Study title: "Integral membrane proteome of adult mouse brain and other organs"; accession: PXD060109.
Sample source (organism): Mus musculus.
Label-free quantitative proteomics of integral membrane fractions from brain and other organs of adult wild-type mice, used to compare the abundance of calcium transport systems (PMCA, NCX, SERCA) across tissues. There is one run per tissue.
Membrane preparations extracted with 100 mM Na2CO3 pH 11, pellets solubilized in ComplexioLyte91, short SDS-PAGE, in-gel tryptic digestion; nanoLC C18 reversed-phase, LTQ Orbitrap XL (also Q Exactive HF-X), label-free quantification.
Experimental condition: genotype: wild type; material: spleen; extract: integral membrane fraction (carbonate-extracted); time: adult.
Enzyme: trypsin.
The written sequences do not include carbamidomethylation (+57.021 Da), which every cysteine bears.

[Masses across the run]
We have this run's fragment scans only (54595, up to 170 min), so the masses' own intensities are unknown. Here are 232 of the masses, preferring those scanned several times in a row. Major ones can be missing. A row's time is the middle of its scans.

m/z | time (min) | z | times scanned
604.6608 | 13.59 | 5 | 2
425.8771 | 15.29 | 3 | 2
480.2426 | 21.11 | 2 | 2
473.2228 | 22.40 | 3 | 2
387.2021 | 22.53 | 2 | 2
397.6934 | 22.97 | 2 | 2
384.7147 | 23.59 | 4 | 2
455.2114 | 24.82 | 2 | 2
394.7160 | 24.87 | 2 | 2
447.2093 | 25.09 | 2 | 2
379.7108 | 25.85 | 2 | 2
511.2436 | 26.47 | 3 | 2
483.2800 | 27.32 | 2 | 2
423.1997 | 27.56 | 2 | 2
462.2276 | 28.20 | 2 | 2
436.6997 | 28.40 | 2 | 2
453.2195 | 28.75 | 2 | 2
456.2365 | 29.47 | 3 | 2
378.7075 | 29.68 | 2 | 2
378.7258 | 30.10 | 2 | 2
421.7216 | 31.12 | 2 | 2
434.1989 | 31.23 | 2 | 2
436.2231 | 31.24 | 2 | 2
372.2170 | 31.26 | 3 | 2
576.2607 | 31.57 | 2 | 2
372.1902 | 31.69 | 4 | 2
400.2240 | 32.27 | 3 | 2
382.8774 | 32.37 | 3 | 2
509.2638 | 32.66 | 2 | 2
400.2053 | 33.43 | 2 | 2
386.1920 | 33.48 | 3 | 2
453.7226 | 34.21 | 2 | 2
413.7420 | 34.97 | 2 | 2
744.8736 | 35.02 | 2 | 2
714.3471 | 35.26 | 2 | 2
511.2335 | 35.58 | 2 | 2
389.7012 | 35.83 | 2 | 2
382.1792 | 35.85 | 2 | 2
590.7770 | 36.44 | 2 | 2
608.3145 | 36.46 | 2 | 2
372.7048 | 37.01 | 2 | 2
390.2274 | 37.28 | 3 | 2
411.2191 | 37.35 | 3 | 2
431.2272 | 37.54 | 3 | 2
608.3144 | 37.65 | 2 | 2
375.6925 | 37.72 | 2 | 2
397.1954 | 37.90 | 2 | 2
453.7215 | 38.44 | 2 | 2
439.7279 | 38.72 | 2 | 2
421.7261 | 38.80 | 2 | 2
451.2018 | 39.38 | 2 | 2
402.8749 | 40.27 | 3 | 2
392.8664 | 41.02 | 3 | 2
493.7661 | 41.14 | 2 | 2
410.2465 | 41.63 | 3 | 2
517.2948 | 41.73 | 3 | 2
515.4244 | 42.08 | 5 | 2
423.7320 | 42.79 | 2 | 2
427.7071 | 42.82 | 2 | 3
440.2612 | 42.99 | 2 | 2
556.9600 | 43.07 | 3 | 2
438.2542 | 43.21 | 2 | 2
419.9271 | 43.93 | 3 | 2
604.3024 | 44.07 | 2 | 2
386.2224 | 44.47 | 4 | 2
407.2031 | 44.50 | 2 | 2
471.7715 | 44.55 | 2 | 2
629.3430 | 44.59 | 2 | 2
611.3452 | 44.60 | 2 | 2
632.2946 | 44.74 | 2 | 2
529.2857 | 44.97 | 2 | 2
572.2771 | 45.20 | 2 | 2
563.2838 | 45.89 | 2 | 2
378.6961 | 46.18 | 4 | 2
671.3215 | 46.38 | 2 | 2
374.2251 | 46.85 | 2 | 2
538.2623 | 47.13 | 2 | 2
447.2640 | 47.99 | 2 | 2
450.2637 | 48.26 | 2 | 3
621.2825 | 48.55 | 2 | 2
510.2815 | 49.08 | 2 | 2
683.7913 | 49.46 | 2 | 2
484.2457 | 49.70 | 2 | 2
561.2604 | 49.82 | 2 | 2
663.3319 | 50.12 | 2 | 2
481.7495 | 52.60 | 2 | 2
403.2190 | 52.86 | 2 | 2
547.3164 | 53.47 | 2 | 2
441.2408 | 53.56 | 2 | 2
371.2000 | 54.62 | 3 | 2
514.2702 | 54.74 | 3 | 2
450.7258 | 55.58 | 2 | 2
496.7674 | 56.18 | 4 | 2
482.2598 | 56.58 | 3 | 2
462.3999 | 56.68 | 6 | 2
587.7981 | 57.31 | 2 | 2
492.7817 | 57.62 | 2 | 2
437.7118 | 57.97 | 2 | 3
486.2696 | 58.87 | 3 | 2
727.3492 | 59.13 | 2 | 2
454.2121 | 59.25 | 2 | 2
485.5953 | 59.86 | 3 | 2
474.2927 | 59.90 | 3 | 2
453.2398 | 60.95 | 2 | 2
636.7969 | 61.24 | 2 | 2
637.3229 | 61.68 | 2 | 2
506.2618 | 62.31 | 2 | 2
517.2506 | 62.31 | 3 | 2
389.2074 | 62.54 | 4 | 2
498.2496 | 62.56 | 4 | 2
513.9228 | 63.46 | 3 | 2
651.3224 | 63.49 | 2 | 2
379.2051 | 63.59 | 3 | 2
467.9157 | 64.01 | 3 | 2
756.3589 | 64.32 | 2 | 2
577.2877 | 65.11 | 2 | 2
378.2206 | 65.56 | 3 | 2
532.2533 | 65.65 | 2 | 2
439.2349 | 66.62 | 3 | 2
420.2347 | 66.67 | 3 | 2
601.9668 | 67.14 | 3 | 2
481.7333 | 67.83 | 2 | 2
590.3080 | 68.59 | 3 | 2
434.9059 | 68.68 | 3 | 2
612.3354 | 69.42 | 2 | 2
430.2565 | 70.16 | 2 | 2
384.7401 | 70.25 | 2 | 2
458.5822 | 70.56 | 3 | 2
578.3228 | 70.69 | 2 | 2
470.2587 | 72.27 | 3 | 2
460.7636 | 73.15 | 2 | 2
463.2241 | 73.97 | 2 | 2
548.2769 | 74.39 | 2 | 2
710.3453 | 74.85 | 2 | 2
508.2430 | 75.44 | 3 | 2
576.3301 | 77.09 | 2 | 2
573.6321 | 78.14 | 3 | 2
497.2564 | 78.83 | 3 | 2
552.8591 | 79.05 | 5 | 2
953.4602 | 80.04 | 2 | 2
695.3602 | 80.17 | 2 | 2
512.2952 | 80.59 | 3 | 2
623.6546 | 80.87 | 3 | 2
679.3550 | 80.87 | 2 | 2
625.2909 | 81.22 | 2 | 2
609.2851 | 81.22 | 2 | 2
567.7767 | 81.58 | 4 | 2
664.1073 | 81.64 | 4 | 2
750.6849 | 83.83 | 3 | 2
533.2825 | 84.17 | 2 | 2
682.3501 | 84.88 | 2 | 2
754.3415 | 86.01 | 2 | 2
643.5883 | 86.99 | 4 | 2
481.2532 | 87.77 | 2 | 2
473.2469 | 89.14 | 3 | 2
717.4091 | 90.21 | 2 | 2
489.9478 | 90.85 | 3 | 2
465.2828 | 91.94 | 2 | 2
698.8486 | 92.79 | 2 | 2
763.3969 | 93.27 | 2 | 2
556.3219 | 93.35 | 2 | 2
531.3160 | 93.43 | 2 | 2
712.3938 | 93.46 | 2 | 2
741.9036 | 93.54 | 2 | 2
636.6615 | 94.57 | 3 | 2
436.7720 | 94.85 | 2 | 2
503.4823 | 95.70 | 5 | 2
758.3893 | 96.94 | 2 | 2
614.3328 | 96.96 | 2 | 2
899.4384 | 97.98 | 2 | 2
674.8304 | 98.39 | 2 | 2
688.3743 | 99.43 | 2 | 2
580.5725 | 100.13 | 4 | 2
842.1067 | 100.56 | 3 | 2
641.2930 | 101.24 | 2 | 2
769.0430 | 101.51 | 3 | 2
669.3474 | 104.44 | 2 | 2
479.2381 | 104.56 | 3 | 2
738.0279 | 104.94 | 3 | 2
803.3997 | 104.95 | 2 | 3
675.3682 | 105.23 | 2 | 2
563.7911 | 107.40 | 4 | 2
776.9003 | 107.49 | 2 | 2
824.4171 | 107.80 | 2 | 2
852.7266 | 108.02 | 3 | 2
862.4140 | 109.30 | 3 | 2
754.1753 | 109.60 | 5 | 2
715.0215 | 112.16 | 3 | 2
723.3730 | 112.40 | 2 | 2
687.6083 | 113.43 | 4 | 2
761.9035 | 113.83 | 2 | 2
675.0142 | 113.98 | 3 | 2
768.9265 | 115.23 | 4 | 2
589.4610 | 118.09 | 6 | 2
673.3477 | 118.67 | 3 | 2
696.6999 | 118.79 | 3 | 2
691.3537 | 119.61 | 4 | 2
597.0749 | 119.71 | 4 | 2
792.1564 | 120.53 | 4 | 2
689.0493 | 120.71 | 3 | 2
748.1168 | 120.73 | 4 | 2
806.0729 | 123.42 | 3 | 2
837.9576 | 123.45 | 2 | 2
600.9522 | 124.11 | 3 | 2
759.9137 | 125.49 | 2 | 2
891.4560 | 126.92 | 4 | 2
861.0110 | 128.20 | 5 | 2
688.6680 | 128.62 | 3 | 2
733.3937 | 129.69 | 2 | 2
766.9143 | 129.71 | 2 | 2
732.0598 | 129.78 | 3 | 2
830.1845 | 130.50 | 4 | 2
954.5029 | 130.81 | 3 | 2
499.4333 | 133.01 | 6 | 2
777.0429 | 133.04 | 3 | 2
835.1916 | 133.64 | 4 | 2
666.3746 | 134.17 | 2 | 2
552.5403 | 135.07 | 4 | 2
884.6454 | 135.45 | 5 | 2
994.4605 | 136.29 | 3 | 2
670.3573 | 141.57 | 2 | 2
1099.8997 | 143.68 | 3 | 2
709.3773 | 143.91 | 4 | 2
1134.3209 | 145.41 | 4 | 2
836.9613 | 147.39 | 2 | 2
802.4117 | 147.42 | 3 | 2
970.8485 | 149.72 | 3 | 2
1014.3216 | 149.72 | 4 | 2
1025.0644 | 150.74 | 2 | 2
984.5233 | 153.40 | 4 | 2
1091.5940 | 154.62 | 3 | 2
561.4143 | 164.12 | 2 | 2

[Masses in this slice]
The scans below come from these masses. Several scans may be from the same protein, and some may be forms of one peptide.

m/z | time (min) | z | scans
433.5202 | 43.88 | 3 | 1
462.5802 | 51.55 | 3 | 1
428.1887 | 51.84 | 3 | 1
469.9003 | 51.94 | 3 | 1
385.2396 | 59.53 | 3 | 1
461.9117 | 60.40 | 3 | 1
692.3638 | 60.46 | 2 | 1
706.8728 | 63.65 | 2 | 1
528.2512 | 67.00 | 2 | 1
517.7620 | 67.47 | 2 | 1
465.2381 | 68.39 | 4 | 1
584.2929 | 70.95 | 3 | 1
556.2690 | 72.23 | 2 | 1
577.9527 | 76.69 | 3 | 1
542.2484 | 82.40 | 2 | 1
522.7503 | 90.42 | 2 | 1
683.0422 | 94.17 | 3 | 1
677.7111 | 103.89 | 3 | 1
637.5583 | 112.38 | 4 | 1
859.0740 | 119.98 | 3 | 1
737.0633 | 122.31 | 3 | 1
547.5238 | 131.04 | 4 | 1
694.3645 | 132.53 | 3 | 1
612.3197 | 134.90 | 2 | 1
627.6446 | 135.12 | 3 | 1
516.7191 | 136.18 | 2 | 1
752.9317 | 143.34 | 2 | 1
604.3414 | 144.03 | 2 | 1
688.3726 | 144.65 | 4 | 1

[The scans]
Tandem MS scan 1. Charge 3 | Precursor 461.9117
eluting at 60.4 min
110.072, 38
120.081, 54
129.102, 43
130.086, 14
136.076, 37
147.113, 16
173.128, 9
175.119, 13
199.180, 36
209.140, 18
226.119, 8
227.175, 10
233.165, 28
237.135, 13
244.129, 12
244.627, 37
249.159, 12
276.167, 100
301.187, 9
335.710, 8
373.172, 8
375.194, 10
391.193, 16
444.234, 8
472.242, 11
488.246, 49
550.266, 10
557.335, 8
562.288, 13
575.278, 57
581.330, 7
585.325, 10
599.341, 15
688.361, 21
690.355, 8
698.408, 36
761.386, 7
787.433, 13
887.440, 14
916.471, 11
Labelled peaks:
y1 147.113
y5 550.266
y8 887.440
y10²⁺ 562.288
y10³⁺ 375.194
y1-H2O 129.102
y1-NH3 130.086
a2 233.165
imm(H) 110.072
imm(F) 120.081
Peptide: FIHVSHLNASMK (strong)
Probably co-isolated: LIDKEVISPDTR, 3+, precursor 462.59. Ions: y1 175.119, b2 227.175, y2 276.167, y3 391.193, y4 488.246, y5 575.278, b5 599.341, y6 688.361, b6 698.408, y7 787.433, y8 916.471

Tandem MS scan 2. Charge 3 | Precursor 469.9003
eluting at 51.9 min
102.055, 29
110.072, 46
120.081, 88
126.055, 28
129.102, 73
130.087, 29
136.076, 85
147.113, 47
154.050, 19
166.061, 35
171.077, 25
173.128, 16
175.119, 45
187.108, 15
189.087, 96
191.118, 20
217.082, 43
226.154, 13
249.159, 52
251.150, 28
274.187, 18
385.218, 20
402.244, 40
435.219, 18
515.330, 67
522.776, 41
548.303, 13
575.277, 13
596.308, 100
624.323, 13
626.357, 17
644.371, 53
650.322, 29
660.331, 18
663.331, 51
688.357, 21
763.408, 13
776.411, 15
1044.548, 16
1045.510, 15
Labelled peaks:
y1 147.113
y9 1044.548
y9²⁺ 522.776
y10²⁺ 596.308
b2 217.082
y1-H2O 129.102
y1-NH3 130.087
a2 189.087
imm(E) 102.055
imm(F) 120.081
Peptide: SEFANLRAENEK (strong)
Probably co-isolated: KPHAESLELQVR, 3+, precursor 469.60. Ions: y1 175.119, b2 226.154, y2 274.187, y3 402.244, y4 515.330, y5 644.371, b6 650.322, b7 763.408

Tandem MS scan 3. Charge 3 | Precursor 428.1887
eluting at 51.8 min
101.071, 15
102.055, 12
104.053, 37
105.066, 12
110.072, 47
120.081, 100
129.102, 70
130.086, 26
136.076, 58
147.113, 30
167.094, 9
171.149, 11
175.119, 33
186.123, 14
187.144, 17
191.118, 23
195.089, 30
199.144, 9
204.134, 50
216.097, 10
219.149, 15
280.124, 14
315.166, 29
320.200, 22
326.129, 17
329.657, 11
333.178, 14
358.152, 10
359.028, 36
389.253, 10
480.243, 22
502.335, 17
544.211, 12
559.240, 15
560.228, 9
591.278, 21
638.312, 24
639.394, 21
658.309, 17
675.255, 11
Labelled peaks:
y1 147.113
y2 204.134
y3 333.178
y3²⁺ 167.094
y4 480.243
b3 326.129
b5 560.228
b6 675.255
y1-H2O 129.102
y1-NH3 130.086
y2-H2O 186.123
y3-H2O 315.166
y5-NH3 591.278
int GH 195.089
int GHY 358.152
imm(Q) 101.071
imm(E) 102.055
imm(M) 104.053
imm(H) 110.072
imm(F) 120.081
imm(Y) 136.076
Peptide: MGHYADQFEGK (very strong)

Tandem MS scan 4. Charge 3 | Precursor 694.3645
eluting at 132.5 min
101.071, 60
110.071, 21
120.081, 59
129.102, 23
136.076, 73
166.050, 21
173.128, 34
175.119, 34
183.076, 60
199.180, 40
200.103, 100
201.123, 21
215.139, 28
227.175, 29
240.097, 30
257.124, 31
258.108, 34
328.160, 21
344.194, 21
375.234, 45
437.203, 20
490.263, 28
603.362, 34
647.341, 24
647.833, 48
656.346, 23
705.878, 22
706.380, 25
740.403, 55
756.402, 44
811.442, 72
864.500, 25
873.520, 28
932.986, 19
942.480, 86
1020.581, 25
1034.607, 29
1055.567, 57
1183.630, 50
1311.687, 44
Labelled peaks:
y1 175.119
y3 375.234
y4 490.263
y6 740.403
y7 811.442
y8 942.480
y9 1055.567
y10 1183.630
y11 1311.687
y11²⁺ 656.346
y12²⁺ 705.878
y13²⁺ 756.402
b2 200.103
b3 328.160
y11-H2O²⁺ 647.341
y11-NH3²⁺ 647.833
y16-NH3²⁺ 932.986
b2-NH3 183.076
int TV-CO 173.128
int TV 201.123
int IT 215.139
int QE-H2O 240.097
int QQ 257.124
int QE 258.108
imm(Q) 101.071
imm(H) 110.071
y12²⁺ isotope 706.380
Peptide: AQQEITVQQLMAHLDSIR (very strong)

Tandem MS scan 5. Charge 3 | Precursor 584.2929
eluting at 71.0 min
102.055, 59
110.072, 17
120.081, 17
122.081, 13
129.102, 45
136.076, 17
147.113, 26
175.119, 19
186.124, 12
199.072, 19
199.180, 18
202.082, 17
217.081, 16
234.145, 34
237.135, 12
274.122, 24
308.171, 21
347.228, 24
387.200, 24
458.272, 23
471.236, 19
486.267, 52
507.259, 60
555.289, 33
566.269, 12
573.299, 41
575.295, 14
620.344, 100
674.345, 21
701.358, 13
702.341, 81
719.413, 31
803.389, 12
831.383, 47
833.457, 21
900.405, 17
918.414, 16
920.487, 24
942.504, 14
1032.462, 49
Labelled peaks:
y1 147.113
y2 234.145
y3 347.228
y4 507.259
y5 620.344
y6 719.413
y7 833.457
y8 920.487
b3 387.200
b4 486.267
b5 573.299
b6 702.341
b7 831.383
b8 918.414
b9 1032.462
b10²⁺ 566.269
y1-H2O 129.102
b5-H2O 555.289
b8-H2O 900.405
a4 458.272
a6 674.345
a7 803.389
int SE-H2O 199.072
int SN 202.082
int SE 217.081
int LC 274.122
imm(E) 102.055
Peptide: RETVSEESNVLCLSK (very strong)

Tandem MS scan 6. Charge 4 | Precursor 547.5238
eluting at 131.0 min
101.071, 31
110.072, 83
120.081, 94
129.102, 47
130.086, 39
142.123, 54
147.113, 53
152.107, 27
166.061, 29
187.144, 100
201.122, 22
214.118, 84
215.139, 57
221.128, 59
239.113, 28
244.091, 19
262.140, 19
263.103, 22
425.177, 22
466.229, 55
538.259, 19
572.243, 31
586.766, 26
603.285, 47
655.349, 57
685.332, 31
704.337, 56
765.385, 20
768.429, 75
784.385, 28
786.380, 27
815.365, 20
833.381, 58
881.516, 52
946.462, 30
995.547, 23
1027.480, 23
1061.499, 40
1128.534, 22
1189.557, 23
Labelled peaks:
y1 147.113
y2 262.140
y4 466.229
y5 603.285
y6 704.337
y7 833.381
y8 946.462
y9 1061.499
y10 1189.557
b2 215.139
b7 786.380
y1-H2O 129.102
y1-NH3 130.086
y7-H2O 815.365
y10-NH3²⁺ 586.766
b14-NH3²⁺ 784.385
a2 187.144
int TH 239.113
int QD 244.091
int FD 263.103
int DTHA 425.177
imm(Q) 101.071
imm(H) 110.072
imm(F) 120.081
Peptide: LTFDTHALVQDLETHGFDK (very strong)

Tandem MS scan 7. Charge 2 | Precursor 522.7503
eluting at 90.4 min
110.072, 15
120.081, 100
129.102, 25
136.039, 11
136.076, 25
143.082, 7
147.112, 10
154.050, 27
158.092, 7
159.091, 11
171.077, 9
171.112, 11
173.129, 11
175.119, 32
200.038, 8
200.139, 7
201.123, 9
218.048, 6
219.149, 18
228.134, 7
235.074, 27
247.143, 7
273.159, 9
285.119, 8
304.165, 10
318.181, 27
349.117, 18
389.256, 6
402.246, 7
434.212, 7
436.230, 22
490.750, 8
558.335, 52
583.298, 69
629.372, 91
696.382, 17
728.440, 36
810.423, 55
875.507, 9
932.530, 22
Labelled peaks:
y1 175.119
y4 436.230
y5 583.298
y6 696.382
y7 810.423
b2 235.074
b3 349.117
y1-NH3 158.092
b2-CH4SO 171.077
b3-CH4SO 285.119
p-CH4SO²⁺ 490.750
int NI-CO 200.139
int NI 228.134
int IFG 318.181
imm(F) 120.081
Peptide: SM(ox)NIFGGFR (very strong)

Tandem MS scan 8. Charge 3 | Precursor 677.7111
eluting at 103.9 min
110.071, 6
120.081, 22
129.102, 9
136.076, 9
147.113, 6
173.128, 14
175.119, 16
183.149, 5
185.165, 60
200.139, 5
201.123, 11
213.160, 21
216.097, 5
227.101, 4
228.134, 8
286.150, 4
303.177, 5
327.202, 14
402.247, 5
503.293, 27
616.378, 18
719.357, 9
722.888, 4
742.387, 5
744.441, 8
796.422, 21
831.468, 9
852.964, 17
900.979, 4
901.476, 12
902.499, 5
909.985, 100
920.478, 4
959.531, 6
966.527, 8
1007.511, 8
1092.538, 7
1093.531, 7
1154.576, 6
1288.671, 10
Labelled peaks:
y1 175.119
y2 303.177
y3 402.247
y4 503.293
y5 616.378
y6 744.441
y7 831.468
y8 902.499
y9 959.531
y12 1288.671
y13²⁺ 722.888
y14²⁺ 796.422
y15²⁺ 852.964
y16²⁺ 909.985
y17²⁺ 966.527
b2 213.160
b3 327.202
y2-NH3 286.150
y16-H2O²⁺ 900.979
y16-NH3²⁺ 901.476
a2 185.165
int TV-CO 173.128
int IN-CO 200.139
int TV 201.123
int SQ 216.097
int IN 228.134
imm(F) 120.081
Peptide: VINLFRPTMGASQITVQR (very strong)

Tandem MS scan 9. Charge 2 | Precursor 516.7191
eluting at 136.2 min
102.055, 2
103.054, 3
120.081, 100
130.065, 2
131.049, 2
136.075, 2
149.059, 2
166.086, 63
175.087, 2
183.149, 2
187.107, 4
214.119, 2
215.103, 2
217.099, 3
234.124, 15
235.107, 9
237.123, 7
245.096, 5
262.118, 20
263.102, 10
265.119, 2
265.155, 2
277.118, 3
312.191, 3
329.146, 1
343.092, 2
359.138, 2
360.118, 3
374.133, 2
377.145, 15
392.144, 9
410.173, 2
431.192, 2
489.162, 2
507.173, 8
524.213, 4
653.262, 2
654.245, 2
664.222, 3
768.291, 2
Labelled peaks:
y1 166.086
y2 265.155
b2 262.118
b3 377.145
b4 524.213
b5 653.262
b3-H2O 359.138
b3-NH3 360.118
a2 234.124
int DV-CO 187.107
int DV 215.103
int FD-CO 235.107
int FD 263.102
int FE 277.118
int DFE-H2O 374.133
int DFE 392.144
int FDF 410.173
int DFED 507.173
imm(E) 102.055
imm(F) 120.081
Peptide: NFDFEDVF (very strong)

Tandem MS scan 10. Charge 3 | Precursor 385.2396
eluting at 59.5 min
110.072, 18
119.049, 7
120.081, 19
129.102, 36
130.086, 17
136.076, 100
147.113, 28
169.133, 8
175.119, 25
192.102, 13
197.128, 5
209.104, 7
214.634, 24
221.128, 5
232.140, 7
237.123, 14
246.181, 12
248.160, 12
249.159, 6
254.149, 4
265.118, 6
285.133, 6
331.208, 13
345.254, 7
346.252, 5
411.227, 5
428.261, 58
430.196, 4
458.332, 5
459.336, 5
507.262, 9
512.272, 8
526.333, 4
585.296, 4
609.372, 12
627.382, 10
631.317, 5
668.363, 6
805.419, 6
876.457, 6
Labelled peaks: no ion series assigned
Peptide: not identified
Some peaks fit a peptide that may have been co-isolated: IYTFHAHGVTYTK, 4+, precursor 385.20. Ions: y1 147.113, y2 248.160, y3 411.227, y4 512.272, y6 668.363, y7 805.419, y8 876.457

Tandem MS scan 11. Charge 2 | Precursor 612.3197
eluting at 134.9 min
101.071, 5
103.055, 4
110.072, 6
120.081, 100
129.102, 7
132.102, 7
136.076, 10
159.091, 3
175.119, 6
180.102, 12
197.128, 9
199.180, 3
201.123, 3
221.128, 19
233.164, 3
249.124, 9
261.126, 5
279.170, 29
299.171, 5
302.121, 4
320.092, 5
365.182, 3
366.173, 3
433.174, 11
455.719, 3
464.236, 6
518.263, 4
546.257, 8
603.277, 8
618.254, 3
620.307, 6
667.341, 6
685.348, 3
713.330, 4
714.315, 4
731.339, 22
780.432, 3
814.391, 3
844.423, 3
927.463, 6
Labelled peaks:
y1 132.102
y2 279.170
b2 261.126
b4 433.174
b5 546.257
b6 603.277
b7 731.339
b8 844.423
b2-CH4SO 197.128
b7-CH4SO 667.341
b7-H2O 713.330
b7-NH3 714.315
b9-H2O 927.463
a5 518.263
int TF-CO 221.128
int TF 249.124
int LGQ 299.171
int M(ox)GD 320.092
imm(Q) 101.071
imm(F) 120.081
Peptide: LM(ox)GDLGQLTFL (very strong)

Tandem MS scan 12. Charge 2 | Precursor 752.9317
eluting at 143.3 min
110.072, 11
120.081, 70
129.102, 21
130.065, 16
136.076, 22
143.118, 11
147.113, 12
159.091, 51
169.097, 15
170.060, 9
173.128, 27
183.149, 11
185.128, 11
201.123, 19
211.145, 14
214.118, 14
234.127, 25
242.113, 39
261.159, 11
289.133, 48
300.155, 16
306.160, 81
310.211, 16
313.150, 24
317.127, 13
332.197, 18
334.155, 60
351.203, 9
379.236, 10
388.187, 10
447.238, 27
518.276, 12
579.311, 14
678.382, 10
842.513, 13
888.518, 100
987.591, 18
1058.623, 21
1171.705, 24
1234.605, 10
Labelled peaks:
y1 147.113
y3 351.203
y5 579.311
y6 678.382
y8 888.518
y9 987.591
y10 1058.623
y11 1171.705
b2 334.155
b3 447.238
b4 518.276
y1-H2O 129.102
a2 306.160
int PL-CO 183.149
int LA 185.128
int PL 211.145
int FL 261.159
int VPL 310.211
int FLA 332.197
imm(F) 120.081
imm(W) 159.091
Peptide: WFLAVPLVS(fo)LGFK (strong)

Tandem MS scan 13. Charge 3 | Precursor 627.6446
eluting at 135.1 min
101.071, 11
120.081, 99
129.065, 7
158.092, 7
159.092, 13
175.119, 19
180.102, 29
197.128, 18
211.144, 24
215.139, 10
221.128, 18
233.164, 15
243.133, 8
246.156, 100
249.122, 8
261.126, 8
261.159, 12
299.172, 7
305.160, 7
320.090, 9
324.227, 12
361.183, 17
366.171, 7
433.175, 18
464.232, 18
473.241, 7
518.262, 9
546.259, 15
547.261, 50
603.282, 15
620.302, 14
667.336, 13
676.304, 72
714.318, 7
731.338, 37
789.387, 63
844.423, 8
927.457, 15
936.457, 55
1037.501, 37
Against scan 11, this peptide measures about 657.29 Da heavier. Shared peaks include that scan's b2, b4, b5, b6, b7 and b8. Moved by the same mass: scan 11's y1 to 789.387 (y6 here), y2 to 936.457 (y7 here).
Labelled peaks:
y1 175.119
y2 246.156
y3 361.183
y4 547.261
y5 676.304
y6 789.387
y7 936.457
y8 1037.501
b2 261.126
b4 433.175
b5 546.259
b6 603.282
b7 731.338
b8 844.423
y1-NH3 158.092
b2-CH4SO 197.128
b7-CH4SO 667.336
b7-NH3 714.318
b9-H2O 927.457
a5 518.262
int LT 215.139
int TF-CO 221.128
int FL-CO 233.164
int LE 243.133
int TF 249.122
int FL 261.159
int LGQ 299.172
int M(ox)GD 320.090
imm(Q) 101.071
imm(F) 120.081
imm(W) 159.092
Peptide: LM(ox)GDLGQLTFLEWDAR (very strong)

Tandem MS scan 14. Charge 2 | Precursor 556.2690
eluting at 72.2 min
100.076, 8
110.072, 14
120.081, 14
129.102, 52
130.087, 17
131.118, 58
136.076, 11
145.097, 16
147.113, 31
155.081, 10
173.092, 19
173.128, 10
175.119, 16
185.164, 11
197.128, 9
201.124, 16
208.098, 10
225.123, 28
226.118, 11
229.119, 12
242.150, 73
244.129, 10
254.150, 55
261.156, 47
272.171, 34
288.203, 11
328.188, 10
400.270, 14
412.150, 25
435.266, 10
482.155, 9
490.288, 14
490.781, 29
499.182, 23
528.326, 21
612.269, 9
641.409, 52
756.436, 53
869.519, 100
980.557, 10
Labelled peaks:
y1 175.119
y2 272.171
b2 201.124
b3-H2O 254.150
a2 173.128
imm(H) 110.072
Peptide: VTAQDHGMPR (strong)

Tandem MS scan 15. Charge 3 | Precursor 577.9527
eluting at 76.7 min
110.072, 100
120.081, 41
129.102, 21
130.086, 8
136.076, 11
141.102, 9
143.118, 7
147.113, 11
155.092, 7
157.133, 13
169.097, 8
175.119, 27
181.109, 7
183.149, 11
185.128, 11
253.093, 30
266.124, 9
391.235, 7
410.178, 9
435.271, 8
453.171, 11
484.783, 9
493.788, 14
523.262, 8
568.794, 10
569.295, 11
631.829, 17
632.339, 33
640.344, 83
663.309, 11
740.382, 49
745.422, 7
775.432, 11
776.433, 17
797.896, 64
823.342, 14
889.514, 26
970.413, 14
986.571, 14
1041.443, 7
Labelled peaks:
y1 175.119
y3 435.271
y10²⁺ 640.344
y12²⁺ 740.382
y13²⁺ 797.896
b2 253.093
b4 453.171
y10-NH3²⁺ 631.829
imm(H) 110.072
imm(F) 120.081
imm(Y) 136.076
Peptide: HDAEPPTRYETLFR (strong)

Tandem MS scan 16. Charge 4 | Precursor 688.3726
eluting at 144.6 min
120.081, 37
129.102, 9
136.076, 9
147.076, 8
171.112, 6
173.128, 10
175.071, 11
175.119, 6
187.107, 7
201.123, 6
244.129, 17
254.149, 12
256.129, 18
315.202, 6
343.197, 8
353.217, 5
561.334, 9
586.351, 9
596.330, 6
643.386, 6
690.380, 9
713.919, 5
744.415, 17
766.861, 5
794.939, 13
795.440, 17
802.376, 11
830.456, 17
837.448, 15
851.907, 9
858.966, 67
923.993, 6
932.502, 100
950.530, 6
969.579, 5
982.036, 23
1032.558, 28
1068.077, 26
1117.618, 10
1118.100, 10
Labelled peaks:
y1 175.119
y5 596.330
y13²⁺ 744.415
y14²⁺ 794.939
y15²⁺ 830.456
y16²⁺ 858.966
y17²⁺ 932.502
y18²⁺ 982.036
y19²⁺ 1032.558
y20²⁺ 1068.077
y21²⁺ 1117.618
b2 175.071
y17-NH3²⁺ 923.993
b3-H2O 256.129
a2 147.076
int VA 171.112
int TV-CO 173.128
int SV 187.107
int TV 201.123
int VSG 244.129
int VSGV 343.197
imm(F) 120.081
imm(Y) 136.076
y14²⁺ isotope 795.440
Peptide: SSVSGVVATVFGATGFLGRYVVNHLGR (strong)
Probably co-isolated: IKEDEDDKTVMDLAVVLFETATLR, 4+, precursor 688.61. Ions: y5 561.334, y6 690.380, y7 837.448, y8 950.530

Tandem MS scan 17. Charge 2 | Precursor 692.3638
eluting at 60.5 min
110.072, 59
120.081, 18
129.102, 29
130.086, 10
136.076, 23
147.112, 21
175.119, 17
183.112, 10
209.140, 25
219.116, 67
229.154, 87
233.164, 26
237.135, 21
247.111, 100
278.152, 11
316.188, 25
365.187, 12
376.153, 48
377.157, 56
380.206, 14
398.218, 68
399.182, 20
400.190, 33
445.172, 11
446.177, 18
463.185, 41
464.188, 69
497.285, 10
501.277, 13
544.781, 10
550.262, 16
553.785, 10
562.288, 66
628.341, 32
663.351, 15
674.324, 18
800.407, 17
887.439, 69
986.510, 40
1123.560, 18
Same neutral mass as scan 1, in a different charge state and at about the same time. The peaks in common include scan 1's y1, y5, y8 and y10²⁺.
Labelled peaks:
y1 147.112
y2 278.152
y3 365.187
y5 550.262
y6 663.351
y7 800.407
y8 887.439
y9 986.510
y10 1123.560
y10²⁺ 562.288
b3 398.218
b4 497.285
b10²⁺ 553.785
y1-H2O 129.102
y1-NH3 130.086
b3-H2O 380.206
b9-H2O²⁺ 501.277
b10-H2O²⁺ 544.781
a2 233.164
int HV-CO 209.140
int HV 237.135
imm(H) 110.072
imm(F) 120.081
Peptide: FIHVSHLNASMK (very strong)

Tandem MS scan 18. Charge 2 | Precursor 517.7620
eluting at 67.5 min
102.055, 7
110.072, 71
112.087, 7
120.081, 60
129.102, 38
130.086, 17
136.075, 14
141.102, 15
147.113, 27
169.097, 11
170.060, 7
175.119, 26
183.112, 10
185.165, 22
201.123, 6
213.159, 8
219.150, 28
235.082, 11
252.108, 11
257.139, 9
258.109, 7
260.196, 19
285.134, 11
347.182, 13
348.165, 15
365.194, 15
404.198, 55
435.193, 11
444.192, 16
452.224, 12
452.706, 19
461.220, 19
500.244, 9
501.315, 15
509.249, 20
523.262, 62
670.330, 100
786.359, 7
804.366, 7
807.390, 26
Labelled peaks:
y1 175.119
y3 452.224
y4 523.262
y5 670.330
y6 807.390
y6²⁺ 404.198
y7²⁺ 461.220
b3 365.194
y7-NH3²⁺ 452.706
b3-H2O 347.182
b3-NH3 348.165
p-NH3²⁺ 509.249
int NH 252.108
int HF-CO 257.139
int HF 285.134
imm(H) 110.072
imm(R-NH3) 112.087
imm(F) 120.081
imm(Y) 136.075
Peptide: LNHFANYR (very strong)

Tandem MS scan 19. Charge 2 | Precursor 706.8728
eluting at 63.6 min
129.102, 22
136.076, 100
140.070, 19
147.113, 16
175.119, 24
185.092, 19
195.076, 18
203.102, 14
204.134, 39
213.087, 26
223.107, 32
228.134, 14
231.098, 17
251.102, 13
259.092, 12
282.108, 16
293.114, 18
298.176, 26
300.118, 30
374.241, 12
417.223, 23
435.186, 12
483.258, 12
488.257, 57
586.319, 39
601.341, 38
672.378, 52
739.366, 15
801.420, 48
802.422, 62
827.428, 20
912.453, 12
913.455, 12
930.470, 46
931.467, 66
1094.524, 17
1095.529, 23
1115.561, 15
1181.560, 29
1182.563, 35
Labelled peaks:
y1 147.113
y2 204.134
y4 374.241
y6 586.319
y11 1115.561
b3 298.176
b5 483.258
b8 827.428
y1-H2O 129.102
y9-NH3 913.455
Peptide: (fo)-GIVNATKDPDAVGK (very weak)

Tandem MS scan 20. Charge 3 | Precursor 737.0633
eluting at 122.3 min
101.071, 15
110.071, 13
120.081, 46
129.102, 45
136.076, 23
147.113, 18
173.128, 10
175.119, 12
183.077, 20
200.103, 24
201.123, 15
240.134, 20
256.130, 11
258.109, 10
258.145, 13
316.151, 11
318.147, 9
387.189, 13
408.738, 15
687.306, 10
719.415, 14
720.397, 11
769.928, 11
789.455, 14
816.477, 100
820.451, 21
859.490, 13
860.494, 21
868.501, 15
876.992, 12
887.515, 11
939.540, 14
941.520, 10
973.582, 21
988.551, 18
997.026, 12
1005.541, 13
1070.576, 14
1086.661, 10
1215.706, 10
Relative to scan 4, this peptide measures about 128.10 Da heavier. The peaks in common include scan 4's b2. Moved by the same mass, divided by the ion's charge: that scan's y6 to 868.501 (y7 here), y7 to 939.540 (y8 here), y8 to 1070.576 (y9 here), y11²⁺ to 720.397 (y12²⁺ here), y12²⁺ to 769.928 (y13²⁺ here).
Labelled peaks:
y1 147.113
y7 868.501
y8 939.540
y9 1070.576
y12²⁺ 720.397
y13²⁺ 769.928
y14²⁺ 820.451
y15²⁺ 876.992
y16²⁺ 941.520
y17²⁺ 1005.541
b2 200.103
y1-H2O 129.102
y17-NH3²⁺ 997.026
b2-NH3 183.077
int LDS 316.151
imm(Q) 101.071
imm(H) 110.071
Peptide: AQQEITVQQLMAHLDSIRK (very strong)
Probably co-isolated: NPSAM(ox)AVESFTATAPFVQIGR, 3+, precursor 737.37. Ions: y1 175.119, y6 719.415, y7 816.477, y8 887.515, y9 988.551

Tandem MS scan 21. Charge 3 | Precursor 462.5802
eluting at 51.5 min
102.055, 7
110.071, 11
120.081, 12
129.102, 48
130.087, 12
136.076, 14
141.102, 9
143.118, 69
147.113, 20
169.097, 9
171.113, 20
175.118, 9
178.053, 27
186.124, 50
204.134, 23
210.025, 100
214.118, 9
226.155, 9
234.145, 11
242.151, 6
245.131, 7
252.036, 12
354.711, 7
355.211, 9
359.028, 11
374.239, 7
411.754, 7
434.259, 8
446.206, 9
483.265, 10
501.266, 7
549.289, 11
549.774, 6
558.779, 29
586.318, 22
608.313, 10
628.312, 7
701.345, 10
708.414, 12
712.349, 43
Labelled peaks:
y1 147.113
y2 204.134
y4 374.239
y6 586.318
y7 701.345
y10²⁺ 501.266
y11²⁺ 558.779
y12²⁺ 608.313
b2 171.113
y1-H2O 129.102
y1-NH3 130.087
y2-H2O 186.124
y11-H2O²⁺ 549.774
a2 143.118
Peptide: GIVN(deam)ATKDPDAVGK (very strong)

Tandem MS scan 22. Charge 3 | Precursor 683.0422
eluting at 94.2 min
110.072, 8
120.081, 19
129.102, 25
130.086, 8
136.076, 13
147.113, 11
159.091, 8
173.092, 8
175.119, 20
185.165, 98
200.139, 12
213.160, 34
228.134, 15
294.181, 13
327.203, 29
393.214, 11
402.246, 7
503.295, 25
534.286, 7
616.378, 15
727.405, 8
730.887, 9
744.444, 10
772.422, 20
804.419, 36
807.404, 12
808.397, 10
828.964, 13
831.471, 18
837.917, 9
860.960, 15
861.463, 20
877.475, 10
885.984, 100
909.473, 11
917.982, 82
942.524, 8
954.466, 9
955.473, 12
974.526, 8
Against scan 8, this peptide measures about 15.99 Da heavier. Recurring here: scan 8's b2, b3, y1, y3, y4, y5, y6 and y7. Shifted by that mass, divided by the ion's charge: that scan's y13²⁺ to 730.887, y14²⁺ to 804.419, y15²⁺ to 860.960, y16²⁺ to 917.982, y17²⁺ to 974.526.
Labelled peaks:
y1 175.119
y3 402.246
y4 503.295
y5 616.378
y6 744.444
y7 831.471
y13²⁺ 730.887
y14²⁺ 804.419
y15²⁺ 860.960
y16²⁺ 917.982
y17²⁺ 974.526
b2 213.160
b3 327.203
y6-NH3 727.405
y14-CH4SO²⁺ 772.422
y15-CH4SO²⁺ 828.964
y16-CH4SO²⁺ 885.984
y16-NH3²⁺ 909.473
y17-CH4SO²⁺ 942.524
a2 185.165
int IN-CO 200.139
int IN 228.134
imm(F) 120.081
y15²⁺ isotope 861.463
Peptide: VINLFRPTM(ox)GASQITVQR (very strong)

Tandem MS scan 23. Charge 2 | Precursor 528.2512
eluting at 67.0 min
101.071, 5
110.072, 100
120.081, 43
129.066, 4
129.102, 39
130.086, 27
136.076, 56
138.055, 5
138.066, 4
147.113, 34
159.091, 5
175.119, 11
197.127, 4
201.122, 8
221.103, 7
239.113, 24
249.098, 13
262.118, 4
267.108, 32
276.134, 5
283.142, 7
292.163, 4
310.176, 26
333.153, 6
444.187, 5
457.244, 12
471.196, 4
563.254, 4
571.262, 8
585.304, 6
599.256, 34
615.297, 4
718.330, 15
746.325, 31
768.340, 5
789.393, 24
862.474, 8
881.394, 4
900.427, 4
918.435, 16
Labelled peaks:
y1 147.113
y2 310.176
y3 457.244
y5 585.304
y7 789.393
y8 918.435
b2 267.108
b4 471.196
b6 599.256
b7 746.325
y1-H2O 129.102
y1-NH3 130.086
y2-H2O 292.163
y8-H2O 900.427
b2-H2O 249.098
a2 239.113
a6 571.262
a7 718.330
int GA-CO 101.071
int GA 129.066
int GFG 262.118
int FGA 276.134
int GFGA 333.153
imm(H) 110.072
imm(F) 120.081
imm(Y) 136.076
Peptide: HEGFGAFYK (very strong)

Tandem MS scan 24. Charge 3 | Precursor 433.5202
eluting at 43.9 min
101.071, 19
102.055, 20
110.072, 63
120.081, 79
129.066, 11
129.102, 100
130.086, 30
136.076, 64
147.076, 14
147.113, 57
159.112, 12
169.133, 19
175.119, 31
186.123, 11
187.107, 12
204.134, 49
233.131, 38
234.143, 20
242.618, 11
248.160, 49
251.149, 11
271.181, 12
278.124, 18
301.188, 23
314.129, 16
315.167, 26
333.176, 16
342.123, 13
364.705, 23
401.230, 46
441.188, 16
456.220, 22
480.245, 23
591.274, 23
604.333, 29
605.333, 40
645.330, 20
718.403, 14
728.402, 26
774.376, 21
Against scan 3, this peptide measures about 15.99 Da heavier. Shared peaks include that scan's y1, y2, y3 and y4. Shifted by that mass: that scan's b3 to 342.123.
Labelled peaks:
y1 147.113
y2 204.134
y3 333.176
y4 480.245
b3 342.123
y1-H2O 129.102
y1-NH3 130.086
y2-H2O 186.123
y2-NH3 187.107
y3-H2O 315.167
y5-NH3 591.274
b3-CH4SO 278.124
b4-CH4SO 441.188
a3 314.129
imm(Q) 101.071
imm(E) 102.055
imm(H) 110.072
imm(F) 120.081
imm(Y) 136.076
Peptide: M(ox)GHYADQFEGK (very strong)

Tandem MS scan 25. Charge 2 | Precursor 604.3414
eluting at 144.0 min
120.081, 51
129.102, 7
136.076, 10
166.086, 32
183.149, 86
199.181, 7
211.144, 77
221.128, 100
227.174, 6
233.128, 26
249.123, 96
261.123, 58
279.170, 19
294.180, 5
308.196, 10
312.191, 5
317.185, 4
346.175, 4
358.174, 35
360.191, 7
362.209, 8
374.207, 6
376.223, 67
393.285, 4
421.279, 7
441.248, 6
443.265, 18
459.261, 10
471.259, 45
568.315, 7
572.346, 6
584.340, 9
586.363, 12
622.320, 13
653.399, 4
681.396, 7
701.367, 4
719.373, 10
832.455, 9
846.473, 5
Labelled peaks:
y1 166.086
y2 279.170
y3 376.223
y5 586.363
y7 846.473
b2 249.123
b3 362.209
b4 459.261
b5 622.320
b6 719.373
b7 832.455
b4-H2O 441.248
b6-H2O 701.367
a2 221.128
int IP-CO 183.149
int IP 211.144
int PY-CO 233.128
int PY 261.123
int PLP 308.196
int PYP 358.174
int IPY 374.207
int PLPL 421.279
int IPYP 471.259
int PYPLP 568.315
int PYPLPL 681.396
imm(F) 120.081
imm(Y) 136.076
Peptide: TFIPYPLPLF (very strong)

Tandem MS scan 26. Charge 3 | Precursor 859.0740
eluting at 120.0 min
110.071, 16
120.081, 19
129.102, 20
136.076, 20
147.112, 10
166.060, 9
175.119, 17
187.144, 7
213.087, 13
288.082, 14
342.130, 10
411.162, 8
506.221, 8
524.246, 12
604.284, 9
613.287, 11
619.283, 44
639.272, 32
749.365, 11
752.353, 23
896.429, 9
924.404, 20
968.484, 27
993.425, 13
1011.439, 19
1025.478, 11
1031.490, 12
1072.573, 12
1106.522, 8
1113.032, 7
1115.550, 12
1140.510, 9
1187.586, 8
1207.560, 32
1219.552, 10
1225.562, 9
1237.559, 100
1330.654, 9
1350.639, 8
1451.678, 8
Labelled peaks:
y1 147.112
y6 749.365
y7 896.429
y8 1025.478
y9 1140.510
y10 1237.559
y10²⁺ 619.283
y11 1350.639
y12 1451.678
b1 166.060
b4 411.162
b5 524.246
b6 639.272
b7 752.353
b9 924.404
b10 1011.439
b10²⁺ 506.221
b12 1225.562
b12²⁺ 613.287
y1-H2O 129.102
y10-H2O 1219.552
b10-H2O 993.425
b11-H2O 1106.522
b12-H2O 1207.560
b12-H2O²⁺ 604.284
int PD 213.087
int PDE 342.130
imm(H) 110.071
imm(F) 120.081
Peptide: (fo)-HSTGIDIGDSLTIPDEFTEDEKK (moderate); or HS(fo)TGIDIGDSLTIPDEFTEDEKK (very weak); or HST(fo)GIDIGDSLTIPDEFTEDEKK (very weak)

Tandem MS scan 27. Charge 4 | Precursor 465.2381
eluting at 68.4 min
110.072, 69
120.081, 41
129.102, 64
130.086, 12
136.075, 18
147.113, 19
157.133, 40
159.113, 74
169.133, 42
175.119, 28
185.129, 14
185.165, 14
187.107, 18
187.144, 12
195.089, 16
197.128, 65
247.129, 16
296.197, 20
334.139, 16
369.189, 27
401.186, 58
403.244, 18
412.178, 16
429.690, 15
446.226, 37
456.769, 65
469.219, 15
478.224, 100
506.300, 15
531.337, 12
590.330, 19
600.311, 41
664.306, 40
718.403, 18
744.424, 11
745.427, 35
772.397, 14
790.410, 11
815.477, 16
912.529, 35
Labelled peaks:
y1 175.119
y6 664.306
y7²⁺ 401.186
y9²⁺ 478.224
b7 790.410
y6-CH4SO 600.311
y7-CH4SO²⁺ 369.189
y9-CH4SO²⁺ 446.226
y9-H2O²⁺ 469.219
b7-H2O 772.397
int DFA 334.139
imm(H) 110.072
imm(F) 120.081
Peptide: IKDFANTIPGHGGIM(ox)DR (strong)

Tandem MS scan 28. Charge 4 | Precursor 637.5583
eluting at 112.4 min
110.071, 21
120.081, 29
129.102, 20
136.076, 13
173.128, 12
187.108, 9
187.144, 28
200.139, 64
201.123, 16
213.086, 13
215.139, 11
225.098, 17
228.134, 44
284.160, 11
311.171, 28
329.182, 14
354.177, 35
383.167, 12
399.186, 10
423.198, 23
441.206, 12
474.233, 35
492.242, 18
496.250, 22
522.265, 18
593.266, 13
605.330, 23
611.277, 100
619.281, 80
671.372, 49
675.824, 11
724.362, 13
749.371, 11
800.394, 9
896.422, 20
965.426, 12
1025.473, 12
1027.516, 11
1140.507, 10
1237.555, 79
Labelled peaks:
y6 749.371
y8 1025.473
y9 1140.507
y10 1237.555
y10²⁺ 619.281
y11²⁺ 675.824
y13³⁺ 522.265
b2 225.098
b4 383.167
b5 496.250
b6 611.277
b7 724.362
y1-H2O 129.102
b6-H2O 593.266
b10-H2O 965.426
int SL-CO 173.128
int LT-CO 187.144
int SL 201.123
int PD 213.086
int LT 215.139
imm(H) 110.071
imm(F) 120.081
Peptide: HSTGIDIGDSLTIPDEFTEDEKK (very strong)

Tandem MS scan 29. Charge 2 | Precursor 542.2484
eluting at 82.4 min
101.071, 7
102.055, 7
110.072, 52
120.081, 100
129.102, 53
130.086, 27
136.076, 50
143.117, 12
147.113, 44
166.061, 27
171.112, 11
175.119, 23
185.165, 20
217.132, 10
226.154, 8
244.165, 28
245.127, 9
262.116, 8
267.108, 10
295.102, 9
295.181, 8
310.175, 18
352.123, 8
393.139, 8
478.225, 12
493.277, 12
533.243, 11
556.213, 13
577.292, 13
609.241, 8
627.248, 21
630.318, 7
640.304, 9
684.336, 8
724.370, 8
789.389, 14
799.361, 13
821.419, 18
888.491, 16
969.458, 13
Compared with scan 23, the neutral mass is about 27.99 Da heavier. Recurring here: scan 23's y1, y2 and y7. Moved by the same mass: that scan's b2 to 295.102, b6 to 627.248.
Labelled peaks:
y1 147.113
y2 310.175
y7 789.389
b1 166.061
b2 295.102
b3 352.123
b5 556.213
b6 627.248
y1-H2O 129.102
y1-NH3 130.086
b6-H2O 609.241
a2 267.108
p-H2O²⁺ 533.243
int GFG 262.116
imm(E) 102.055
imm(H) 110.072
imm(F) 120.081
imm(Y) 136.076
Peptide: (fo)-HEGFGAFYK (strong)

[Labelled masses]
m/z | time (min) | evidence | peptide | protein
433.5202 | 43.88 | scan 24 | M(ox)GHYADQFEGK | Pnliprp2
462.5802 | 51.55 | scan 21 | GIVN(deam)ATKDPDAVGK | Ndufa9
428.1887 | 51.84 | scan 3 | MGHYADQFEGK | Pnliprp2
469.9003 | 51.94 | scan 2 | SEFANLRAENEK | Ccdc90b
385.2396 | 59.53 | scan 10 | no label | -
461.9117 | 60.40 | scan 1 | FIHVSHLNASMK | Ndufa9
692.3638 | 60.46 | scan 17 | FIHVSHLNASMK | Ndufa9
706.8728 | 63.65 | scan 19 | (fo)-GIVNATKDPDAVGK (only a guess) | Ndufa9, if the peptide is right
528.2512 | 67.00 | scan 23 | HEGFGAFYK | Slc25a24
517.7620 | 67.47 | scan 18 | LNHFANYR | Ndufa9
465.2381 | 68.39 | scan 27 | IKDFANTIPGHGGIM(ox)DR | Cds2 (or a close relative)
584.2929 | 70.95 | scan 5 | RETVSEESNVLCLSK | Eef2
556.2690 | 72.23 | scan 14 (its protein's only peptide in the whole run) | VTAQDHGMPR | Celsr2 (rests on one peptide)
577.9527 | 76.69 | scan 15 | HDAEPPTRYETLFR | Slc25a24
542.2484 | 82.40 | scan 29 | (fo)-HEGFGAFYK | Slc25a24
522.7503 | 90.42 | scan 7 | SM(ox)NIFGGFR | Slc25a24
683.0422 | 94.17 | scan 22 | VINLFRPTM(ox)GASQITVQR | Pnliprp2
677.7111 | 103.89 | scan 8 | VINLFRPTMGASQITVQR | Pnliprp2
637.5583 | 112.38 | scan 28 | HSTGIDIGDSLTIPDEFTEDEKK | Slc25a24
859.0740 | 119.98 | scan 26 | (fo)-HSTGIDIGDSLTIPDEFTEDEKK (site uncertain) | Slc25a24
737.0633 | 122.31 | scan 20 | AQQEITVQQLMAHLDSIRK | Ccdc90b
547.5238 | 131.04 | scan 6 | LTFDTHALVQDLETHGFDK | Ccdc90b
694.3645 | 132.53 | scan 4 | AQQEITVQQLMAHLDSIR | Ccdc90b
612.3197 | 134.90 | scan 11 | LM(ox)GDLGQLTFL | Ndufa9
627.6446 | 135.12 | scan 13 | LM(ox)GDLGQLTFLEWDAR | Ndufa9
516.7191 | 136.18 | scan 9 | NFDFEDVF | Ndufa9
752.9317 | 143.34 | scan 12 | WFLAVPLVS(fo)LGFK | Ndufa9
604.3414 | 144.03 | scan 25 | TFIPYPLPLF | Ndufa9
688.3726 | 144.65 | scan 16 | SSVSGVVATVFGATGFLGRYVVNHLGR | Ndufa9

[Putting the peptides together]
- Scans 1, 9, 11, 12, 13, 16, 17, 18, 21 and 25: 9 peptides of NADH dehydrogenase [ubiquinone] 1 alpha subcomplex subunit 9, mitochondrial (Ndufa9, Q9DC69). These scans cover residues 49-75, 96-111, 138-145, 164-175, 214-234, 248-261 and 287-296 of its 377 residues. Scan 19 may belong here too.
- Scans 2, 4, 6 and 20: 4 peptides of Coiled-coil domain-containing protein 90B, mitochondrial (Ccdc90b, Q8C3X2). These scans cover residues 59-77, 106-124 and 132-143 of its 256 residues.
- Scans 3, 8, 22 and 24: 2 peptides of Pancreatic lipase-related protein 2 (Pnliprp2, P17892). These scans cover residues 339-349 and 439-456 of its 482 residues.
- Scans 7, 15, 23, 26, 28 and 29: 4 peptides of Mitochondrial adenyl nucleotide antiporter SLC25A24 (Slc25a24, Q8BMD8). These scans cover residues 16-29, 168-190, 229-237 and 335-343 of its 475 residues.